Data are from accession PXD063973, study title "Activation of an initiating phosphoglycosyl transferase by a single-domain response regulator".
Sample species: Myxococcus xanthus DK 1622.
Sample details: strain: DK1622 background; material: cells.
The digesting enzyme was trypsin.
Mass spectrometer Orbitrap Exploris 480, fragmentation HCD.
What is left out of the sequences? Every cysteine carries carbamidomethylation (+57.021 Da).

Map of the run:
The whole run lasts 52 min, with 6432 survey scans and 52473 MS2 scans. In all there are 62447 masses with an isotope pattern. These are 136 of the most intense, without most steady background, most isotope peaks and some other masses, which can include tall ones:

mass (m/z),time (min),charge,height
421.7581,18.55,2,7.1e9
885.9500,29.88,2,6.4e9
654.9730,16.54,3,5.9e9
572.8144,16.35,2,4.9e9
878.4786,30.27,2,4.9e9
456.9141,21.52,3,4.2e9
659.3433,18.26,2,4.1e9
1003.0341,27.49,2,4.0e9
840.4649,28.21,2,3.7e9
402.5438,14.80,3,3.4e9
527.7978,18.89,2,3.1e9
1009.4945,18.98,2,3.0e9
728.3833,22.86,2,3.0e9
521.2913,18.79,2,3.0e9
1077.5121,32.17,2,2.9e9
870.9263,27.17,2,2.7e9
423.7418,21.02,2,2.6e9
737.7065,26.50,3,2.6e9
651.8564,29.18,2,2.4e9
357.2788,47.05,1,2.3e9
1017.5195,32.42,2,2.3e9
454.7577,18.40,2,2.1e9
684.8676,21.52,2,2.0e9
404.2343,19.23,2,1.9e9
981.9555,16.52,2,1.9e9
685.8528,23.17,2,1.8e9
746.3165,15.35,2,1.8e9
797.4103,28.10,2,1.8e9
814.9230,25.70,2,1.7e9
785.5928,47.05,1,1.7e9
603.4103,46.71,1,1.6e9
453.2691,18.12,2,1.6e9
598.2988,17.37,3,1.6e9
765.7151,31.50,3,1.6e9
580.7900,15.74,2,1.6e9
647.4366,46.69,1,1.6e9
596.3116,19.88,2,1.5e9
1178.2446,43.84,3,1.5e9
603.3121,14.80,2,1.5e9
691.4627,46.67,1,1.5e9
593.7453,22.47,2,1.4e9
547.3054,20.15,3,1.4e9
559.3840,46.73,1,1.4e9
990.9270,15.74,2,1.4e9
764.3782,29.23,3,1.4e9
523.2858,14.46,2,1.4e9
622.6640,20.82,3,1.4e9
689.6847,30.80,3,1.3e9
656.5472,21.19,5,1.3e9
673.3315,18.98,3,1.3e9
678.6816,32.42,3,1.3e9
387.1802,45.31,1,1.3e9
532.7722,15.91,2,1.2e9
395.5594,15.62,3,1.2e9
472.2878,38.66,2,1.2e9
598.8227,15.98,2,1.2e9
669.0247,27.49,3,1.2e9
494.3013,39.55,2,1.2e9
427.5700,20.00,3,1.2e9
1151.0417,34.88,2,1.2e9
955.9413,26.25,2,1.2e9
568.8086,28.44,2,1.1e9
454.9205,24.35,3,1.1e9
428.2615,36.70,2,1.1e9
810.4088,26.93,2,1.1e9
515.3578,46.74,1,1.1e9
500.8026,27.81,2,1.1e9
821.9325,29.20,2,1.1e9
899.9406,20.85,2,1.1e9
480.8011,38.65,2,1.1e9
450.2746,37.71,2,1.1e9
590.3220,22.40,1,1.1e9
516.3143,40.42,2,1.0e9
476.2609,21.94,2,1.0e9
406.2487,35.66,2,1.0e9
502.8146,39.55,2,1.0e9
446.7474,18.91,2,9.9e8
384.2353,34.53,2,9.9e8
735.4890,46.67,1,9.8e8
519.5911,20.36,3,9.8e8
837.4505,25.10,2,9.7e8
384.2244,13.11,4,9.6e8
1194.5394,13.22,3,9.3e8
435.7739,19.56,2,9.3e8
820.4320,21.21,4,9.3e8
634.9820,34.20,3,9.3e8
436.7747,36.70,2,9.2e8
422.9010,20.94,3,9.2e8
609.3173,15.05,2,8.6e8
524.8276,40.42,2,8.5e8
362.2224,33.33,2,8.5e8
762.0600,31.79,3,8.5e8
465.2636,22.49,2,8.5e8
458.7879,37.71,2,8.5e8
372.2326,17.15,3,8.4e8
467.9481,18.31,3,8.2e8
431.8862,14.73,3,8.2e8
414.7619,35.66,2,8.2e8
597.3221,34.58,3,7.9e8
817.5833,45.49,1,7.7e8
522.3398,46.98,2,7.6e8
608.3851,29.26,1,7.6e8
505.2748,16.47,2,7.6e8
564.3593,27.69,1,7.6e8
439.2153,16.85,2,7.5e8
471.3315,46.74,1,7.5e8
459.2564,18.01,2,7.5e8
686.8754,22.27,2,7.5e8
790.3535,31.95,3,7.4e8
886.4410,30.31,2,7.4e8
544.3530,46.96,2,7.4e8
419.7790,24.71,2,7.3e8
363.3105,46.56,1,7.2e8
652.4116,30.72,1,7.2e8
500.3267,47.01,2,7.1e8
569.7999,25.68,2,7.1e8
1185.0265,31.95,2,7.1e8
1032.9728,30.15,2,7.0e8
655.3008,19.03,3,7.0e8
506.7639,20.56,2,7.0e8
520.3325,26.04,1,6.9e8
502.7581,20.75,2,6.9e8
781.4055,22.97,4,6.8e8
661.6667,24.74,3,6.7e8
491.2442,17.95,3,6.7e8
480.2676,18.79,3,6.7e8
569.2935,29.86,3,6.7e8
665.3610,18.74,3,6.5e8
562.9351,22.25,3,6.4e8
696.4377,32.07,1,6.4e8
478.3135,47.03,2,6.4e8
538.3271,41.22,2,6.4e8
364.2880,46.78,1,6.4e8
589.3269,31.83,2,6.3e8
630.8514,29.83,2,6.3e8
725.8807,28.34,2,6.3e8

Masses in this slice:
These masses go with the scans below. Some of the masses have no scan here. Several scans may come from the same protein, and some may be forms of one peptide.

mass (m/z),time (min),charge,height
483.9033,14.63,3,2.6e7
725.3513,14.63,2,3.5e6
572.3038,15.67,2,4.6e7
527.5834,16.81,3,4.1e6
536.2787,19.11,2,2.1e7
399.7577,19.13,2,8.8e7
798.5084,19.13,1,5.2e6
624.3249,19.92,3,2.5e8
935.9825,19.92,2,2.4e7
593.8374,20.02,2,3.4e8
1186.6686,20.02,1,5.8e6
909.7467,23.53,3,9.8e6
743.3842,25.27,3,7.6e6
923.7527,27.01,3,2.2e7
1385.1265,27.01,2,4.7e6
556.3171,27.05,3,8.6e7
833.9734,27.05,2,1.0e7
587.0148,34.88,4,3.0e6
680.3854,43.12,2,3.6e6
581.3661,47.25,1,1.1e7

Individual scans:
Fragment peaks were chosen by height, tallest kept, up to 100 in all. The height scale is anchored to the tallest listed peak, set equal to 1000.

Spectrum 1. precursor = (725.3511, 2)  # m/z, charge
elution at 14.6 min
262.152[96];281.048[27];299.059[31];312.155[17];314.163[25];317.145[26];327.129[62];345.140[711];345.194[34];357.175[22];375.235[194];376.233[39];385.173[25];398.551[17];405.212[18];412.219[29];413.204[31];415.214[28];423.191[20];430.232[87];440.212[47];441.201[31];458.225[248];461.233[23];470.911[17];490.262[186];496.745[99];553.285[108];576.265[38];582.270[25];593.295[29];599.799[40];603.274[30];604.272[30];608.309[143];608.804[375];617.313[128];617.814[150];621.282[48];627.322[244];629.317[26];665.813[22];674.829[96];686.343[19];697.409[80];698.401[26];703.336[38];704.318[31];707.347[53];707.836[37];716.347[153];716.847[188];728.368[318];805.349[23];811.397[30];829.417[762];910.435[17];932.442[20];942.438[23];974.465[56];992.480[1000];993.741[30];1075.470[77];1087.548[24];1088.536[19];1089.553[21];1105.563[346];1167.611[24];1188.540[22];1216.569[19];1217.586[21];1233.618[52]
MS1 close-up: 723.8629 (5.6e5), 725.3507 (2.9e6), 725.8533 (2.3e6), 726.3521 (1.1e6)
Peak labels:
  262.152 y2
  317.145 a3
  327.129 b3-H2O
  345.140 b3
  357.175 internal-DQL
  375.235 y3
  405.212 internal-QLY
  415.214 y7++
  430.232 a4
  440.212 b4-H2O
  441.201 b4-NH3
  458.225 b4
  490.262 y4
  496.745 y8++
  553.285 y9++
  593.295 a5
  603.274 b5-H2O
  608.309 y10-H2O++
  608.804 y10-NH3++
  617.313 y10++
  617.814 y10++ isotope
  621.282 b5
  627.322 y5
  674.829 y11++
  704.318 b6-H2O
  716.347 precursor-H2O++
  716.847 precursor-H2O++ isotope
  728.368 y6
  829.417 y7
  942.438 b8-H2O
  974.465 y8-H2O
  992.480 y8
  1075.470 b9
  1087.548 y9-H2O
  1088.536 y9-NH3
  1105.563 y9
  1233.618 y10
Hits:
1. TDQLYTTHDISR, 99%

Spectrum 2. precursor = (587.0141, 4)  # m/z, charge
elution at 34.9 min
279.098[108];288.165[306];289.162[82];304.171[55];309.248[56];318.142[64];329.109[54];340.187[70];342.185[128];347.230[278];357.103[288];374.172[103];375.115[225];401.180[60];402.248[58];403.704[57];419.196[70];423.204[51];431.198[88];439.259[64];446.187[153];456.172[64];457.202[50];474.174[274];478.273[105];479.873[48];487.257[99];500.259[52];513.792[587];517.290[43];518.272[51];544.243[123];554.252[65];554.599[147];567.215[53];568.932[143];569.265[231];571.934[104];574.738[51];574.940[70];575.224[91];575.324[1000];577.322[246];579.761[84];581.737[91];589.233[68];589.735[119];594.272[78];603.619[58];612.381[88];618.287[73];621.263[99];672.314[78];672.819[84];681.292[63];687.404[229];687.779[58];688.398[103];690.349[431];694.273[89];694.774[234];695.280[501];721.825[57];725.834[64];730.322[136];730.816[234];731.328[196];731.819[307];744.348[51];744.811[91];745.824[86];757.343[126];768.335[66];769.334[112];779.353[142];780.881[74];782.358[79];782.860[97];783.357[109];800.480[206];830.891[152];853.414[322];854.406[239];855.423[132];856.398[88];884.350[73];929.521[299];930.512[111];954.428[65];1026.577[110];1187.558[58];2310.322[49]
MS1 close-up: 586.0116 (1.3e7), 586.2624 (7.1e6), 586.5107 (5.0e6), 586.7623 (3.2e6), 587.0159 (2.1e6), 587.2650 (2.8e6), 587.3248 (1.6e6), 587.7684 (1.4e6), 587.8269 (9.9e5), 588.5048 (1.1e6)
Peak labels: none made
Hits: unassigned
Part of the spectrum fits: FPELVWLNR, 2+, precursor 587.33. Ions: y2 289.162, b3 374.172, y3 402.248, b4 487.257, y6 800.480, y7 929.521, y8 1026.577

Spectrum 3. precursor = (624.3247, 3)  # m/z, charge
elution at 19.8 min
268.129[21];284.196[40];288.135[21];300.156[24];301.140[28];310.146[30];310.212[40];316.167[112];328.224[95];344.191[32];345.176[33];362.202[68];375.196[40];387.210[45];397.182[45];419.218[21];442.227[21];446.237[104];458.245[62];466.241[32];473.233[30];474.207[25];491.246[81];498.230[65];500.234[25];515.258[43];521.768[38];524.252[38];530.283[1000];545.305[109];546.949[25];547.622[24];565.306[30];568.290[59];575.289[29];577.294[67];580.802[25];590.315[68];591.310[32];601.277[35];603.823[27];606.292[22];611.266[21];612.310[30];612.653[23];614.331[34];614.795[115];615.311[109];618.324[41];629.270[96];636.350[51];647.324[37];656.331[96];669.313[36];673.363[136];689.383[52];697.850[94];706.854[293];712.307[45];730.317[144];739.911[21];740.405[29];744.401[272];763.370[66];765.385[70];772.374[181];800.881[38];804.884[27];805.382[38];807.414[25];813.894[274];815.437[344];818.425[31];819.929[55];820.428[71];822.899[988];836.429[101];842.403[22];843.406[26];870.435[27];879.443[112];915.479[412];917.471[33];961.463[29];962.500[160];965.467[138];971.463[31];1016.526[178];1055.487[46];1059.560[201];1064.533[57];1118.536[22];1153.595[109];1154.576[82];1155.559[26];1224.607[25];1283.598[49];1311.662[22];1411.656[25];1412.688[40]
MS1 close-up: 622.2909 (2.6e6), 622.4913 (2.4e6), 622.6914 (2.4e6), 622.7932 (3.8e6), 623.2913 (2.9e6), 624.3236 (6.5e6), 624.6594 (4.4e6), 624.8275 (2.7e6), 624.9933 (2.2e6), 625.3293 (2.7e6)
Peak labels:
  310.212 b3-H2O
  328.224 b3
  344.191 y3-H2O
  345.176 y3-NH3
  362.202 y3
  397.182 internal-TSAH
  419.218 b8-H2O++
  458.245 y8++
  473.233 y4-H2O
  491.246 y4
  568.290 y10-H2O++
  577.294 y10++
  590.315 y5
  618.324 precursor-H2O+++
  647.324 y12-H2O++
  656.331 y12++
  689.383 y6
  697.850 y13-H2O++
  706.854 y13++
  763.370 y14-H2O++
  772.374 y14++
  813.894 y15-H2O++
  818.425 y7
  822.899 y15++
  870.435 y16-H2O++
  879.443 y16++
  915.479 y8
  1016.526 y9
  1153.595 y10
  1311.662 y12
Hits:
1. LITMTSAHTPEVVEQSK, 99%
Further peaks fit a co-eluting peptide: ALVEAEAVYQR, 2+, precursor 624.83. Ions: b3 284.196, y3 466.241, y4 565.306, y5 636.350, y6 765.385, y7 836.429, y8 965.467, y9 1064.533

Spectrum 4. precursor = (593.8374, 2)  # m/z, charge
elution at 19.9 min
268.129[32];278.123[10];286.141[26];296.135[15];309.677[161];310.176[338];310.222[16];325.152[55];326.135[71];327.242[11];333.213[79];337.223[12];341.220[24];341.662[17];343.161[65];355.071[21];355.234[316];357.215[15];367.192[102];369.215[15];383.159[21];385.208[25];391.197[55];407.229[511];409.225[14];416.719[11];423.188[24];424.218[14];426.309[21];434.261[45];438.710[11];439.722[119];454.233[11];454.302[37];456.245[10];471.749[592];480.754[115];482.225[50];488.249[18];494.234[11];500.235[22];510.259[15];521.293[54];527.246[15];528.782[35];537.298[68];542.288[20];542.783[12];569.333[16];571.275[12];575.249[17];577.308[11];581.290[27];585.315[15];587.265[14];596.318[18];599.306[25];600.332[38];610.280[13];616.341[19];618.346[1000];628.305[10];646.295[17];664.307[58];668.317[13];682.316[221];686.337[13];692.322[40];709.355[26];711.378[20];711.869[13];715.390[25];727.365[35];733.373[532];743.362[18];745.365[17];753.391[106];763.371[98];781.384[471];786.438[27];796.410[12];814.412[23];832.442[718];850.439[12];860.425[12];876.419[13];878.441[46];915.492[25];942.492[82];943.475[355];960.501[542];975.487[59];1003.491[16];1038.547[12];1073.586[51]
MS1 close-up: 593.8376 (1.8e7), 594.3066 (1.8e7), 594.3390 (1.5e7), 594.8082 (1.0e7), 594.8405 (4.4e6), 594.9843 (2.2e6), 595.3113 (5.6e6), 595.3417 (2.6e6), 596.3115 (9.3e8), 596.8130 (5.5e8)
Peak labels:
  268.129 internal-PST-H2O
  286.141 internal-PST
  309.677 y6++
  327.242 a3
  333.213 y3
  337.223 b3-H2O
  341.220 internal-LQV
  343.161 internal-QVD
  355.234 b3
  367.192 y7++
  385.208 internal-PSTV
  426.309 a4
  434.261 y4
  454.302 b4
  456.245 internal-LQVD
  471.749 y9-H2O++
  480.754 y9++
  521.293 y5
  528.782 y10-NH3++
  537.298 y10++
  569.333 b5
  600.332 y6-H2O
  618.346 y6
  733.373 y7
  832.442 y8
  942.492 y9-H2O
  943.475 y9-NH3
  960.501 y9
  1073.586 y10
Hits:
1. LLQVDPSTVSK, 99%

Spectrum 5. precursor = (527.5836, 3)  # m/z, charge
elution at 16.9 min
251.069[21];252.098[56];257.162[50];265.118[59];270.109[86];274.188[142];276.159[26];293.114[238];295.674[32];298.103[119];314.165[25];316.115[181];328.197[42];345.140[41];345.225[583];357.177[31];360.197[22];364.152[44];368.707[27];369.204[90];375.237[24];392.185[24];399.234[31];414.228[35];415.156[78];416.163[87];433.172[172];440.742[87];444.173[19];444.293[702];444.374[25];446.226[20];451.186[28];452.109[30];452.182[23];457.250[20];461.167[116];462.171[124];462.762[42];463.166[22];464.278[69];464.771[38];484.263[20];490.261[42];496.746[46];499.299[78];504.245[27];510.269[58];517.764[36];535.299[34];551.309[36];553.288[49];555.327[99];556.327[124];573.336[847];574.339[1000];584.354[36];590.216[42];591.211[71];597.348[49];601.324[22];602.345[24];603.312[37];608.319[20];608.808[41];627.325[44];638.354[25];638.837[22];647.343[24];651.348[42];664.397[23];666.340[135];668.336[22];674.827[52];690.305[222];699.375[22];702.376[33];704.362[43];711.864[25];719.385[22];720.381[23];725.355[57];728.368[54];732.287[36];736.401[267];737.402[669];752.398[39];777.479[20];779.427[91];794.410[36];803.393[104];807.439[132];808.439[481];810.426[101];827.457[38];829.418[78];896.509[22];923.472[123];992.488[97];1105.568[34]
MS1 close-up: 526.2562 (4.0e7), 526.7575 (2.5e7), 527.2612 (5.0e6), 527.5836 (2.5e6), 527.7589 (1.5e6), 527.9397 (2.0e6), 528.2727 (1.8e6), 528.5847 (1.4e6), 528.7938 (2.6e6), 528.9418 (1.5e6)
Against scan 1, the neutral mass is about 131.04 Da heavier. Shared peaks include scan 1's y5, y6, y7, y8, y8++, y9, y9++ and y11++.
Peak labels:
  314.165 y5++
  375.237 y3
  490.261 y4
  496.746 y8++
  553.288 y9++
  608.808 y10-NH3++
  627.325 y5
  674.827 y11++
  725.355 y12++
  728.368 y6
  829.418 y7
  992.488 y8
  1105.568 y9
Hits:
1. MTDQLYTTHDISR, 90%

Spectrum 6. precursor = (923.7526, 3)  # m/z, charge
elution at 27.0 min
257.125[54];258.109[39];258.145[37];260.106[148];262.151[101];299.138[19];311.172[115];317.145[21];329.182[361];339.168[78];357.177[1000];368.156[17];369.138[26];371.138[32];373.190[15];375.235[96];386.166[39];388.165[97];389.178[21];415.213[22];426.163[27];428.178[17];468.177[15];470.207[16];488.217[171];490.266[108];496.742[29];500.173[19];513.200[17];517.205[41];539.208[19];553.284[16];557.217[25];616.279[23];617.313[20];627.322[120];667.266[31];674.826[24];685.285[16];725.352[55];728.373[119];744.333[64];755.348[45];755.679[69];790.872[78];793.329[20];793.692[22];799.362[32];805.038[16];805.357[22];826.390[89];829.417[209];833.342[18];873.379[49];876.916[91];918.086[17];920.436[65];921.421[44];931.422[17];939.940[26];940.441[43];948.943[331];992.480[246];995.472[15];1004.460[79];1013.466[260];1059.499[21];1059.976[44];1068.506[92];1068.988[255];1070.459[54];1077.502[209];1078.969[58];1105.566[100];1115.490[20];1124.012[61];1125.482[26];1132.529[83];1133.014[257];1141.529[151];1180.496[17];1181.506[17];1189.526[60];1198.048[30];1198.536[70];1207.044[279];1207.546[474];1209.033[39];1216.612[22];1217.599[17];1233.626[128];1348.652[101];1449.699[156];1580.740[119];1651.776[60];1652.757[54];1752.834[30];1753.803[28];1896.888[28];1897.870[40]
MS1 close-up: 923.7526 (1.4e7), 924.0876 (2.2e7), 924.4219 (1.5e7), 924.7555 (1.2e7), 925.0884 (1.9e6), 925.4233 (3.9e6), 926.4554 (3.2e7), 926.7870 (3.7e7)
Relative to scan 5, the neutral mass is about 1188.51 Da heavier. Shared peaks include that scan's y6, y7, y8, y8++, y9, y9++, y11++ and y12++.
Peak labels:
  257.125 internal-QQ
  258.109 internal-QE
  258.145 internal-SGI
  260.106 internal-MQ
  262.151 y2
  317.145 internal-GSTA
  329.182 a4
  339.168 b4-H2O
  357.177 b4
  368.156 internal-QQE-H2O
  373.190 internal-IMQ
  375.235 y3
  386.166 internal-QQE
  388.165 internal-MQQ
  415.213 y7++
  470.207 b5-H2O
  488.217 b5
  490.266 y4
  496.742 y8++
  517.205 internal-MQQE
  553.284 y9++
  616.279 b6
  617.313 y10++
  627.322 y5
  674.826 y11++
  725.352 y12++
  728.373 y6
  744.333 b7
  790.872 y13++
  826.390 y14++
  829.417 y7
  873.379 b8
  876.916 y15++
  918.086 precursor-NH3+++
  920.436 y16++
  939.940 y17-H2O++
  940.441 y17-H2O++ isotope
  948.943 y17++
  992.480 y8
  1004.460 y18-H2O++
  1013.466 y18++
  1068.988 y19-NH3++
  1077.502 y19++
  1105.566 y9
  1132.529 y20-H2O++
  1133.014 y20-NH3++
  1141.529 y20++
  1189.526 b12
  1198.048 y21-H2O++
  1198.536 y21-NH3++
  1207.044 y21++
  1207.546 y21++ isotope
  1233.626 y10
  1348.652 y11
  1449.699 y12
  1580.740 y13
  1651.776 y14
  1752.834 y15
  1896.888 y17
Hits:
1. [+42.0106]-GSGIMQQEGSTAMTDQLYTTHDISR, 99%

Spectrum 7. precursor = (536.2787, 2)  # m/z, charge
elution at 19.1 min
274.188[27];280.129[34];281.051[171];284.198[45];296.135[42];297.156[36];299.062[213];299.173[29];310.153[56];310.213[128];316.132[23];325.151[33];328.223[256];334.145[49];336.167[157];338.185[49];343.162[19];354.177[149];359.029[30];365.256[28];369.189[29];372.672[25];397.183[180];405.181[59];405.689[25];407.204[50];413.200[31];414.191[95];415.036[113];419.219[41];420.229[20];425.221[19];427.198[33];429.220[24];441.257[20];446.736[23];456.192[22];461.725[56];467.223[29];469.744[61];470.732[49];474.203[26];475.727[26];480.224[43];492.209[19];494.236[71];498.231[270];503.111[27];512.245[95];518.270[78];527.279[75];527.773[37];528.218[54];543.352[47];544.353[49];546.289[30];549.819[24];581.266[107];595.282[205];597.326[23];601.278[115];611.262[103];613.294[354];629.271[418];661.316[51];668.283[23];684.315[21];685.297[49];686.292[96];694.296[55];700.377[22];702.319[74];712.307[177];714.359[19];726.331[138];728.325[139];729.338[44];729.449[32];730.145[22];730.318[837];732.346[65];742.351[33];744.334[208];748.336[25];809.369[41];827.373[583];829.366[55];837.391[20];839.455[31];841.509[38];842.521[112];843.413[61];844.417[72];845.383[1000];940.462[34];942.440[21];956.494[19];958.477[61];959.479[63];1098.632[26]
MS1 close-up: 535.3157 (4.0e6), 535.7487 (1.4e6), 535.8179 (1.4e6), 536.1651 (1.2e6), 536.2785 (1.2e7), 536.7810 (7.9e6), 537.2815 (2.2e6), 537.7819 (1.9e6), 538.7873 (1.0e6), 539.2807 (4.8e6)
Against scan 3, this peptide measures about 799.41 Da lighter. Recurring here: scan 3's b3. Moved by the same mass, divided by the ion's charge: that scan's y10 to 354.177 (y3 here), y12 to 512.245 (y5 here), y14++ to 372.672 (y7++ here).
Peak labels:
  296.135 internal-SAH
  310.153 internal-AHT
  310.213 b3-H2O
  316.132 internal-TMT-H2O
  328.223 b3
  334.145 internal-TMT
  336.167 y3-H2O
  354.177 y3
  372.672 y7++
  397.183 internal-TSAH
  407.204 y4-H2O
  414.191 y8-H2O++
  419.219 b8-H2O++
  441.257 b4-H2O
  469.744 b9-H2O++
  470.732 y9-H2O++
  494.236 y5-H2O
  512.245 y5
  527.279 precursor-H2O++
  527.773 precursor-NH3++
  595.282 y6-H2O
  613.294 y6
  700.377 b7-H2O
  726.331 y7-H2O
  744.334 y7
  827.373 y8-H2O
  845.383 y8
  940.462 y9-H2O
  956.494 b9
  958.477 y9
  959.479 y9 isotope
Hits:
1. LITMTSAHTP, 99%

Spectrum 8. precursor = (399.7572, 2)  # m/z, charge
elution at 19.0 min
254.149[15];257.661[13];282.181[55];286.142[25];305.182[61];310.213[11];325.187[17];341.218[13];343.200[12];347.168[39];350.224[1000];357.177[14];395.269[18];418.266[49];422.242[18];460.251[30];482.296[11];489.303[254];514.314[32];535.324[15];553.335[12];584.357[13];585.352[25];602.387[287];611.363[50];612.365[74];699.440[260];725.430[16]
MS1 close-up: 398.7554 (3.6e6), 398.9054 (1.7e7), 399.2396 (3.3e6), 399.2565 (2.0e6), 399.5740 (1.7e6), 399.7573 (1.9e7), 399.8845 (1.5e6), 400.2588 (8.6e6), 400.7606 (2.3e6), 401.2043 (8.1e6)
Peak labels:
  282.181 internal-PLA
  305.182 y3
  310.213 b3
  341.218 y7-H2O++
  343.200 internal-ALSA
  350.224 y7++
  395.269 internal-PLAL
  418.266 y4
  482.296 internal-PLALS
  489.303 y5
  553.335 internal-PLALSA
  602.387 y6
  699.440 y7
Hits:
1. VPLALSAK, 99%

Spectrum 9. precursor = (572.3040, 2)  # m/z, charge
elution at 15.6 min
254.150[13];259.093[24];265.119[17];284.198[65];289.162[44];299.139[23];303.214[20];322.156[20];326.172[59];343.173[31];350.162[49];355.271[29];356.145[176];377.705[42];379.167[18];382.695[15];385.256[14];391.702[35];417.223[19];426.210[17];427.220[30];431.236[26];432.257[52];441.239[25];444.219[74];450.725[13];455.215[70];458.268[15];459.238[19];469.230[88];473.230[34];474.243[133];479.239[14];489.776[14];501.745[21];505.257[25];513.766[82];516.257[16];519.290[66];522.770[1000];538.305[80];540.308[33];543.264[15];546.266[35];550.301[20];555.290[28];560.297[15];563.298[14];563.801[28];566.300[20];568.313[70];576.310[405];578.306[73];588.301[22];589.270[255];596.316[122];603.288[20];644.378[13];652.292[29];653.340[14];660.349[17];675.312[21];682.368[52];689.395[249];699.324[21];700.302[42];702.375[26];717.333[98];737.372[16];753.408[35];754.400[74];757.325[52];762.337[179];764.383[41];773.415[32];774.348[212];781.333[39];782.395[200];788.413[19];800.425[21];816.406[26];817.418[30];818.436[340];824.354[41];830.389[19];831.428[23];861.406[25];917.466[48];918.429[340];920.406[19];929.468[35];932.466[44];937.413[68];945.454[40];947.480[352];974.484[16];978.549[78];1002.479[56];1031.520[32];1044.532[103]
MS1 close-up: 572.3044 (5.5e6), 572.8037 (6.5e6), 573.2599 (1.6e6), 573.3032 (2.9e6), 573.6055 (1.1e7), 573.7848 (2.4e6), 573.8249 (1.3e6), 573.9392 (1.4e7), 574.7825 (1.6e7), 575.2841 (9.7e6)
Peak labels:
  259.093 internal-EE
  326.172 b3
  356.145 internal-PEE
  427.220 a4
  432.257 y4
  455.215 b4
  469.230 internal-PEEL
  474.243 y9++
  513.766 y10-H2O++
  519.290 y5
  522.770 y10++
  563.298 precursor-H2O++
  576.310 y6
  689.395 y7
  800.425 y8-H2O
  818.436 y8
  929.468 y9-H2O
  947.480 y9
  1044.532 y10
Hits:
1. VPEELGSGTVR, 99%

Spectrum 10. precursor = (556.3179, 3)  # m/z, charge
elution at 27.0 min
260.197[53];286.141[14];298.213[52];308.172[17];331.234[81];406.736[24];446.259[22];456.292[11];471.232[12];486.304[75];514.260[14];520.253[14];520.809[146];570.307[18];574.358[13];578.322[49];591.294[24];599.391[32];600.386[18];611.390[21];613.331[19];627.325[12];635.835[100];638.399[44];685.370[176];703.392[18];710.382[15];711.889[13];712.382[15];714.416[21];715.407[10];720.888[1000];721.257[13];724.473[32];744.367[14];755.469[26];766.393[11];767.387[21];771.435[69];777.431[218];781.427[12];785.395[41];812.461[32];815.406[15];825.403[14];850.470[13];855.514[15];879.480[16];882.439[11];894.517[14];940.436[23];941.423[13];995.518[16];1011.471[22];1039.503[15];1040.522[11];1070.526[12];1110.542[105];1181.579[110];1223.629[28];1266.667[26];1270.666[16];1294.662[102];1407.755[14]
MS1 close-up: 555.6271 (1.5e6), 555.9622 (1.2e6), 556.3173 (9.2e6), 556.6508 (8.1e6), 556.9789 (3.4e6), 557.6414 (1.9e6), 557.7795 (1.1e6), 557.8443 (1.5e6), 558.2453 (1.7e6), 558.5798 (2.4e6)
Peak labels:
  260.197 y2
  286.141 internal-AVD
  298.213 b3
  331.234 y3
  446.259 y4
  456.292 y8++
  520.809 y9++
  578.322 y10++
  635.835 y11++
  685.370 y12++
  711.889 y13-H2O++
  712.382 y13-NH3++
  720.888 y13++
  755.469 y7
  777.431 y14++
  1270.666 y11
  1407.755 b13
Hits:
1. LLAVDDERPVLDAIK, 99%
Further peaks fit a co-eluting peptide: KAAQDVMAFETALAAK, 3+, precursor 555.63. Ions: b5 514.260, y6 574.358, b6 613.331, b7 744.367, b8 815.406, y8 850.470

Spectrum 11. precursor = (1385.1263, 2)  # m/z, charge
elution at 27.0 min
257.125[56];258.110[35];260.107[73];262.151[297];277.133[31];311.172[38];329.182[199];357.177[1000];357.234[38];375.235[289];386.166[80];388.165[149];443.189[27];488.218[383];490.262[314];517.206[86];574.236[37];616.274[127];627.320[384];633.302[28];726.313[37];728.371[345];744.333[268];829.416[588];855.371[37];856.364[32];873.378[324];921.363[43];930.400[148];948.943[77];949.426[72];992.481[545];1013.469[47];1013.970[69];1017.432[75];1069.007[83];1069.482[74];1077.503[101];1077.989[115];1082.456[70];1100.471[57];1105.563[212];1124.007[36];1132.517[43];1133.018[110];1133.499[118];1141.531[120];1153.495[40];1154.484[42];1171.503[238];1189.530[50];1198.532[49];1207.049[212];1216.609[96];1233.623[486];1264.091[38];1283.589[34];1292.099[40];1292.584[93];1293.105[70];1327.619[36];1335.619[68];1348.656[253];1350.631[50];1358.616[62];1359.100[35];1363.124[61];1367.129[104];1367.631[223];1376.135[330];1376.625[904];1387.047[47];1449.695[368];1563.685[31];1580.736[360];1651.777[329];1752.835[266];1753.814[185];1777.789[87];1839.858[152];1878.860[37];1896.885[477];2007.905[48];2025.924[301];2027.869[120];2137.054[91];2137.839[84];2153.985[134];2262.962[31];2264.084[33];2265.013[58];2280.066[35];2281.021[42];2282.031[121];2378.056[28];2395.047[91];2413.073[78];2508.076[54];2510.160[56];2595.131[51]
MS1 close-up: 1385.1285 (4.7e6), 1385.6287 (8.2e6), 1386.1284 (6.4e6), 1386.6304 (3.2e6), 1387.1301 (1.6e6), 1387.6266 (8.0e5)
Same neutral mass as scan 6, at another charge and at about the same time. The peaks in common include that scan's y14, y15, y17, y17++, y18++, y19++, y20++ and y21++.
Peak labels:
  257.125 internal-QQ
  258.110 internal-QE
  260.107 internal-MQ
  262.151 y2
  329.182 a4
  357.177 b4
  375.235 y3
  386.166 internal-QQE
  388.165 internal-MQQ
  443.189 internal-QQEG
  488.218 b5
  490.262 y4
  517.206 internal-MQQE
  616.274 b6
  627.320 y5
  728.371 y6
  744.333 b7
  829.416 y7
  855.371 b8-H2O
  856.364 b8-NH3
  873.378 b8
  930.400 b9
  948.943 y17++
  992.481 y8
  1013.469 y18++
  1013.970 y18++ isotope
  1017.432 b10
  1077.503 y19++
  1100.471 b11-H2O
  1105.563 y9
  1132.517 y20-H2O++
  1133.018 y20-NH3++
  1141.531 y20++
  1171.503 b12-H2O
  1189.530 b12
  1198.532 y21-NH3++
  1207.049 y21++
  1216.609 y10-NH3
  1233.623 y10
  1283.589 y23-NH3++
  1292.099 y23++
  1335.619 y24++
  1348.656 y11
  1376.135 precursor-H2O++
  1376.625 precursor-NH3++
  1449.695 y12
  1580.736 y13
  1651.777 y14
  1752.835 y15
  1777.789 b17
  1839.858 y16
  1878.860 y17-H2O
  1896.885 y17
  2007.905 y18-H2O
  2025.924 y18
  2153.985 y19
  2262.962 b21-NH3
  2265.013 y20-NH3
  2282.031 y20
  2395.047 b22
  2413.073 y21
  2508.076 b23
  2595.131 b24
Hits:
1. [+42.0106]-GSGIMQQEGSTAMTDQLYTTHDISR, 99%

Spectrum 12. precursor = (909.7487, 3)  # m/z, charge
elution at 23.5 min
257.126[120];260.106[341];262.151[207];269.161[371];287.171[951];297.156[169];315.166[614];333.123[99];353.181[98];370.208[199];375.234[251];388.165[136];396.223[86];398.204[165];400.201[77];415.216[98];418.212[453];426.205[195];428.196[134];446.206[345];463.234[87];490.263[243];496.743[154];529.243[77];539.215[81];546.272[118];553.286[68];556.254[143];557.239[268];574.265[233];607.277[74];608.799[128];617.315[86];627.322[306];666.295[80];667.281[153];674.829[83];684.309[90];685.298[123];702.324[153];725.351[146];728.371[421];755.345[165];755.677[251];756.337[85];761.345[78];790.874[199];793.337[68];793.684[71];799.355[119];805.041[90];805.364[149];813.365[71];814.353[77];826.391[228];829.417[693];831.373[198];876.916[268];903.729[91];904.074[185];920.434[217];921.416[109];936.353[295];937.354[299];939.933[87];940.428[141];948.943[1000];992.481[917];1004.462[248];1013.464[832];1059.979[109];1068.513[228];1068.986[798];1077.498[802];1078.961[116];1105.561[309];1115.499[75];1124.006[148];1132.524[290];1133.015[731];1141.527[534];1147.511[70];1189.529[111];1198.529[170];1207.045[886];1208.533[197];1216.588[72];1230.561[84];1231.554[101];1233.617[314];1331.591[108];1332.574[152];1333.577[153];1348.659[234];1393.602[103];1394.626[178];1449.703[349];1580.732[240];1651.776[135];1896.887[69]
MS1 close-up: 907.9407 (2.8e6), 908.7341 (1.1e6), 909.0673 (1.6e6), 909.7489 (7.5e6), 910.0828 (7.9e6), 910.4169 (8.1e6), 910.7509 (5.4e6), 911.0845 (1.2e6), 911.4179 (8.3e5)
Relative to scan 6, the neutral mass is about 42.01 Da lighter. The peaks in common include that scan's y15++, y16++, y17, y17++, y18++, y19++, y20++ and y21++. Moved by the same mass: that scan's b4 to 315.166, b5 to 446.206, b6 to 574.265, b7 to 702.324, b8 to 831.373.
Peak labels:
  257.126 internal-QQ
  260.106 internal-MQ
  262.151 y2
  287.171 a4
  297.156 b4-H2O
  315.166 b4
  375.234 y3
  388.165 internal-MQQ
  415.216 y7++
  418.212 a5
  428.196 b5-H2O
  446.206 b5
  490.263 y4
  496.743 y8++
  546.272 a6
  553.286 y9++
  556.254 b6-H2O
  557.239 b6-NH3
  574.265 b6
  608.799 y10-NH3++
  617.315 y10++
  627.322 y5
  674.829 y11++
  684.309 b7-H2O
  685.298 b7-NH3
  702.324 b7
  725.351 y12++
  728.371 y6
  790.874 y13++
  813.365 b8-H2O
  826.391 y14++
  829.417 y7
  831.373 b8
  876.916 y15++
  904.074 precursor-NH3+++
  920.434 y16++
  939.933 y17-H2O++
  940.428 y17-NH3++
  948.943 y17++
  992.481 y8
  1004.462 y18-H2O++
  1013.464 y18++
  1068.986 y19-NH3++
  1077.498 y19++
  1105.561 y9
  1132.524 y20-H2O++
  1133.015 y20-NH3++
  1141.527 y20++
  1147.511 b12
  1198.529 y21-NH3++
  1207.045 y21++
  1216.588 y10-NH3
  1233.617 y10
  1348.659 y11
  1449.703 y12
  1580.732 y13
  1651.776 y14
  1896.887 y17
Hits:
1. GSGIMQQEGSTAMTDQLYTTHDISR, 99%

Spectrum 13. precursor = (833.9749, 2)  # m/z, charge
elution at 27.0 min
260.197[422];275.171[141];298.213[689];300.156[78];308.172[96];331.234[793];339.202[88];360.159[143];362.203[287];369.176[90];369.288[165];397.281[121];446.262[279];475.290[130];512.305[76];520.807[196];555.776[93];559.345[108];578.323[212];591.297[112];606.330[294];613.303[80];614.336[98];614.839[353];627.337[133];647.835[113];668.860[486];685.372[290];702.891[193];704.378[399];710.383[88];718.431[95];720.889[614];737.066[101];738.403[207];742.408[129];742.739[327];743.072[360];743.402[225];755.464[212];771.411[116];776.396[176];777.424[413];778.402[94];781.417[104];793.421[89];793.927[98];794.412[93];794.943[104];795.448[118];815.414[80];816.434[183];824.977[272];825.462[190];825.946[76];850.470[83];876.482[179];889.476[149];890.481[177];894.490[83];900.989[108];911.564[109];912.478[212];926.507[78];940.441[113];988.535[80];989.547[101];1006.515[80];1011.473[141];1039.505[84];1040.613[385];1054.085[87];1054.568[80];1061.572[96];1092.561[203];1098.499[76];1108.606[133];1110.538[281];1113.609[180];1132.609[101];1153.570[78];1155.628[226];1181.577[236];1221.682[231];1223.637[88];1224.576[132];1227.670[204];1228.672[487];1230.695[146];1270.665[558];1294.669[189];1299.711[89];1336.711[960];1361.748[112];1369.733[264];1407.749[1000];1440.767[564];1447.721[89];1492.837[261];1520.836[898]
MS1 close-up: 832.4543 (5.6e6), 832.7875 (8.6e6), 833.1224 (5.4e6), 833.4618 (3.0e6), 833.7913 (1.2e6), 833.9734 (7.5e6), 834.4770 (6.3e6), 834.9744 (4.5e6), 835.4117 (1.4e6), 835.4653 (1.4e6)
The same neutral mass as scan 10, at another charge and at about the same time. Recurring here: that scan's y4, y7, y9++, y10++, y11, y12++, y13++ and y14++.
Peak labels:
  260.197 y2
  298.213 b3
  300.156 internal-LDA
  331.234 y3
  369.288 a4
  397.281 b4
  446.262 y4
  512.305 b5
  520.807 y9++
  559.345 y5
  578.323 y10++
  627.337 b6
  668.860 b12++
  685.372 y12++
  704.378 b13++
  720.889 y13++
  755.464 y7
  777.424 y14++
  825.462 precursor-NH3++
  911.564 y8
  912.478 b8
  1040.613 y9
  1108.606 b10
  1155.628 y10
  1221.682 b11
  1270.665 y11
  1336.711 b12
  1369.733 y12
  1407.749 b13
  1440.767 y13
  1492.837 a14
  1520.836 b14
Hits:
1. LLAVDDERPVLDAIK, 99%

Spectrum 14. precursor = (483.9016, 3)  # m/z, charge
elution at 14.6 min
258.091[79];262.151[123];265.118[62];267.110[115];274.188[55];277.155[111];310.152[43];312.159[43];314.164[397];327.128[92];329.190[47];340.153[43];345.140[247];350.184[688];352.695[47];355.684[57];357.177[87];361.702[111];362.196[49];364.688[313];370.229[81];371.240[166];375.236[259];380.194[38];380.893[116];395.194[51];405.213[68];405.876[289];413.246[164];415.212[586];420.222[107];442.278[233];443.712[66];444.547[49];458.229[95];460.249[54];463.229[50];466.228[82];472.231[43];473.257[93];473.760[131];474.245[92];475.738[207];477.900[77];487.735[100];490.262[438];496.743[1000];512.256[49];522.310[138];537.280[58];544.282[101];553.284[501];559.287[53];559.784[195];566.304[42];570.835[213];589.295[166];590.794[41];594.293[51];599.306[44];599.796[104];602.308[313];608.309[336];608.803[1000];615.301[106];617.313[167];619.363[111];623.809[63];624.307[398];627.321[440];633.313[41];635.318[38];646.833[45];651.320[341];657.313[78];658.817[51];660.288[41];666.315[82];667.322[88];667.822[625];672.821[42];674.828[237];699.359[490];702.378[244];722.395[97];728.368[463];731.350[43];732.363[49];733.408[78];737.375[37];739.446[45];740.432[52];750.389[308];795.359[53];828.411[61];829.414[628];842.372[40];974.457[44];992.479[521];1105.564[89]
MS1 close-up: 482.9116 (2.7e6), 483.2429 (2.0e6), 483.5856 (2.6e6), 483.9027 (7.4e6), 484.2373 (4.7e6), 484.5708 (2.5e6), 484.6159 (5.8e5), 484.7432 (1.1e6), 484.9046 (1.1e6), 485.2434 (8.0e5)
Same neutral mass as scan 1, at another charge and at about the same time. Recurring here: that scan's y7, y7++, y8, y8++, y9, y9++, y10++ and y11++.
Peak labels:
  262.151 y2
  265.118 internal-YT
  277.155 internal-LY
  314.164 y5++
  327.128 b3-H2O
  345.140 b3
  355.684 y6-H2O++
  357.177 internal-DQL
  364.688 y6++
  375.236 y3
  405.213 internal-QLY
  415.212 y7++
  458.229 b4
  477.900 precursor-H2O+++
  487.735 y8-H2O++
  490.262 y4
  496.743 y8++
  544.282 y9-H2O++
  553.284 y9++
  608.309 y10-H2O++
  608.803 y10-NH3++
  617.313 y10++
  627.321 y5
  666.315 y11-NH3++
  674.828 y11++
  728.368 y6
  829.414 y7
  992.479 y8
  1105.564 y9
Hits:
1. TDQLYTTHDISR, 99%

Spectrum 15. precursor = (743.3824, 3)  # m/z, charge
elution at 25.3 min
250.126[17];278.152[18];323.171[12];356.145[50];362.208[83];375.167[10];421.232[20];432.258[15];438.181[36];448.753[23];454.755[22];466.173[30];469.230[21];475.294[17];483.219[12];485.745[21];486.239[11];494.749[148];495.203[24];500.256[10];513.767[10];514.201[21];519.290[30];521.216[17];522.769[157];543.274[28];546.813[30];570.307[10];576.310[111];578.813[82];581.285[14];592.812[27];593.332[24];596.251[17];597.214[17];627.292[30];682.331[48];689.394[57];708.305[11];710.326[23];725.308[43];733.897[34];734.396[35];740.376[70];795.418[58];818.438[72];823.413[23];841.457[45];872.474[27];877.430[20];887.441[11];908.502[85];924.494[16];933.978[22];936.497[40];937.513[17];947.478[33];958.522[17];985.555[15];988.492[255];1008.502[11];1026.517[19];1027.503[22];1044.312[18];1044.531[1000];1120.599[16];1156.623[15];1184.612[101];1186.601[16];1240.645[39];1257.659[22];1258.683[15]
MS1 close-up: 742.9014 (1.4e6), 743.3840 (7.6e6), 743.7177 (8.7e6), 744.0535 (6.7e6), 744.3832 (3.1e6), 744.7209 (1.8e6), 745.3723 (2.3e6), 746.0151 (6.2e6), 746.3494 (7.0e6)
Compared with scan 9, the neutral mass is about 1084.53 Da heavier. Shared peaks include that scan's y4, y5, y6, y7, y8, y9, y10 and y10++.
Peak labels:
  356.145 internal-PEE
  362.208 b3
  421.232 b7++
  432.258 y4
  469.230 internal-PEEL
  475.294 b4
  485.745 b8-H2O++
  486.239 b8-NH3++
  494.749 b8++
  513.767 y10-H2O++
  519.290 y5
  522.769 y10++
  543.274 b9++
  576.310 y6
  592.812 b10++
  689.394 y7
  818.438 y8
  841.457 b7
  877.430 y16++
  924.494 b8-CH4SO
  933.978 y17++
  947.478 y9
  988.492 b8
  1026.517 y10-H2O
  1044.531 y10
  1156.623 a10
  1184.612 b10
  1240.645 y12
Hits:
1. TFLITHQM[+15.9949]PVPEELGSGTVR, 99%

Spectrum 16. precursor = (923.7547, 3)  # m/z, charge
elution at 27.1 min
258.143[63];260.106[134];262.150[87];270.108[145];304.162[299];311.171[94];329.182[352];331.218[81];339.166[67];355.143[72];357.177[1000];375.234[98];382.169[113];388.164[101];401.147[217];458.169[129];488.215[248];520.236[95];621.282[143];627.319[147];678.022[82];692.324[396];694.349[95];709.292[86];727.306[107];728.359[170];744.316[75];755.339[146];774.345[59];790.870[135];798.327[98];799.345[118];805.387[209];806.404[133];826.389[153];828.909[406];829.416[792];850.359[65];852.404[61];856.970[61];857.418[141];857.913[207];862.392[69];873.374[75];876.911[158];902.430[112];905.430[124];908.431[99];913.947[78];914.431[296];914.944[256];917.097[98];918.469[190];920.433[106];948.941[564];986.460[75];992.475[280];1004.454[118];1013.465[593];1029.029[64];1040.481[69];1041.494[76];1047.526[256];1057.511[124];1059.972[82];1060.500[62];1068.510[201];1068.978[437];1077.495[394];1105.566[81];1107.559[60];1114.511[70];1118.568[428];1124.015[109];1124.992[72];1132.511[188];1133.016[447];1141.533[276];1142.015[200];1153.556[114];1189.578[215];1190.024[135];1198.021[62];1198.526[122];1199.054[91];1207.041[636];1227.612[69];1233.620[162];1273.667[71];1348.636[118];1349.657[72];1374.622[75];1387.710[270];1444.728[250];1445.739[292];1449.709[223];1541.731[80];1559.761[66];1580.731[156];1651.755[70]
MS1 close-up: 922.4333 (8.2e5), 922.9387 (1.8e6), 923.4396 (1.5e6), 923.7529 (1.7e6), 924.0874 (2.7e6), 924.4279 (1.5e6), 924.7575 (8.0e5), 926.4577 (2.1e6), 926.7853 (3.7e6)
Same neutral mass as scan 11, at another charge and at about the same time. Recurring here: that scan's y12, y13, y14, y17++, y18++, y19++, y20++ and y21++.
Peak labels:
  258.143 internal-SGI
  260.106 internal-MQ
  262.150 y2
  329.182 a4
  339.166 b4-H2O
  357.177 b4
  375.234 y3
  388.164 internal-MQQ
  488.215 b5
  520.236 internal-DQLY
  627.319 y5
  727.306 b7-NH3
  728.359 y6
  790.870 y13++
  826.389 y14++
  829.416 y7
  873.374 b8
  876.911 y15++
  920.433 y16++
  948.941 y17++
  992.475 y8
  1004.454 y18-H2O++
  1013.465 y18++
  1068.978 y19-NH3++
  1077.495 y19++
  1105.566 y9
  1132.511 y20-H2O++
  1133.016 y20-NH3++
  1141.533 y20++
  1198.021 b22++
  1198.526 y21-NH3++
  1207.041 y21++
  1233.620 y10
  1348.636 y11
  1449.709 y12
  1580.731 y13
  1651.755 y14
Hits:
1. [+42.0106]-GSGIMQQEGSTAMTDQLYTTHDISR, 99%

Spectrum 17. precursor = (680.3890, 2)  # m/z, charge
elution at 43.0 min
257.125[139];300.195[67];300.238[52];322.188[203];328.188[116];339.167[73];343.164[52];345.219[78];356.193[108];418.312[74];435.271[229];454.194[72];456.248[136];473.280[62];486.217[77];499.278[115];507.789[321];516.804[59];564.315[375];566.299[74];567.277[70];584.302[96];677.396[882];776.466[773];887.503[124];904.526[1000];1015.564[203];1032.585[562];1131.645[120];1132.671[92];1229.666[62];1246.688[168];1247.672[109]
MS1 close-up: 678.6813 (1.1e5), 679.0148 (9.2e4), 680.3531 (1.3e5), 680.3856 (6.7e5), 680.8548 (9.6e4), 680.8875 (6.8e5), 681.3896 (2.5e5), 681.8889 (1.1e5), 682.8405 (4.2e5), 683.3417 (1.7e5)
Peak labels:
  257.125 internal-QQ
  300.195 a3
  322.188 y2
  328.188 b3
  343.164 internal-DVQ
  356.193 internal-VQQ
  435.271 y3
  456.248 b4
  507.789 y8-H2O++
  516.804 y8++
  564.315 y4
  566.299 b5-H2O
  567.277 b5-NH3
  584.302 b5
  677.396 y5
  776.466 y6
  887.503 y7-NH3
  904.526 y7
  1015.564 y8-NH3
  1032.585 y8
  1131.645 y9
  1229.666 y10-NH3
  1246.688 y10
Hits:
1. LDVQQVLELFR, 90%

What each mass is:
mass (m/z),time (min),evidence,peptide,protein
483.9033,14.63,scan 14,TDQLYTTHDISR,Response regulator (A0A4Y6AXJ5)
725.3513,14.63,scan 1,TDQLYTTHDISR,Response regulator (A0A4Y6AXJ5)
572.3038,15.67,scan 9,VPEELGSGTVR,Response regulator (A0A4Y6AXJ5)
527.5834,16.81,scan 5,MTDQLYTTHDISR,Response regulator (A0A4Y6AXJ5)
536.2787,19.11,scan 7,LITMTSAHTP,Response regulator (A0A4Y6AXJ5)
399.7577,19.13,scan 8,VPLALSAK,Response regulator (A0A4Y6AXJ5)
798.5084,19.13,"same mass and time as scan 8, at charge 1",VPLALSAK,Response regulator (A0A4Y6AXJ5)
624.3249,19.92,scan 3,LITMTSAHTPEVVEQSK,Response regulator (A0A4Y6AXJ5)
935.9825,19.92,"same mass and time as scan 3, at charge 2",LITMTSAHTPEVVEQSK,Response regulator (A0A4Y6AXJ5)
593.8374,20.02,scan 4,LLQVDPSTVSK,Response regulator (A0A4Y6AXJ5)
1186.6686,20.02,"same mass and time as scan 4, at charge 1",LLQVDPSTVSK,Response regulator (A0A4Y6AXJ5)
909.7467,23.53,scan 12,GSGIMQQEGSTAMTDQLYTTHDISR,Response regulator (A0A4Y6AXJ5)
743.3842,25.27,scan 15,TFLITHQM[+15.9949]PVPEELGSGTVR,Response regulator (A0A4Y6AXJ5)
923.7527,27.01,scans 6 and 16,[+42.0106]-GSGIMQQEGSTAMTDQLYTTHDISR,Response regulator (A0A4Y6AXJ5)
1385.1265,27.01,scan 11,[+42.0106]-GSGIMQQEGSTAMTDQLYTTHDISR,Response regulator (A0A4Y6AXJ5)
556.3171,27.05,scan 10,LLAVDDERPVLDAIK,Response regulator (A0A4Y6AXJ5)
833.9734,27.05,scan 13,LLAVDDERPVLDAIK,Response regulator (A0A4Y6AXJ5)
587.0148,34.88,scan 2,unassigned,-
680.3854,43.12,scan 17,LDVQQVLELFR,Response regulator (A0A4Y6AXJ5)
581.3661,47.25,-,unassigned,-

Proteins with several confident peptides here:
- Scans 1, 3, 4, 5, 6, 7, 8, 9, 10, 11, 12, 13, 14, 15, 16 and 17: 11 peptides of Response regulator (BHS09_05610, A0A4Y6AXJ5). These scans cover residues 2-37, 63-97, 159-175 and 187-205 of its 206 residues.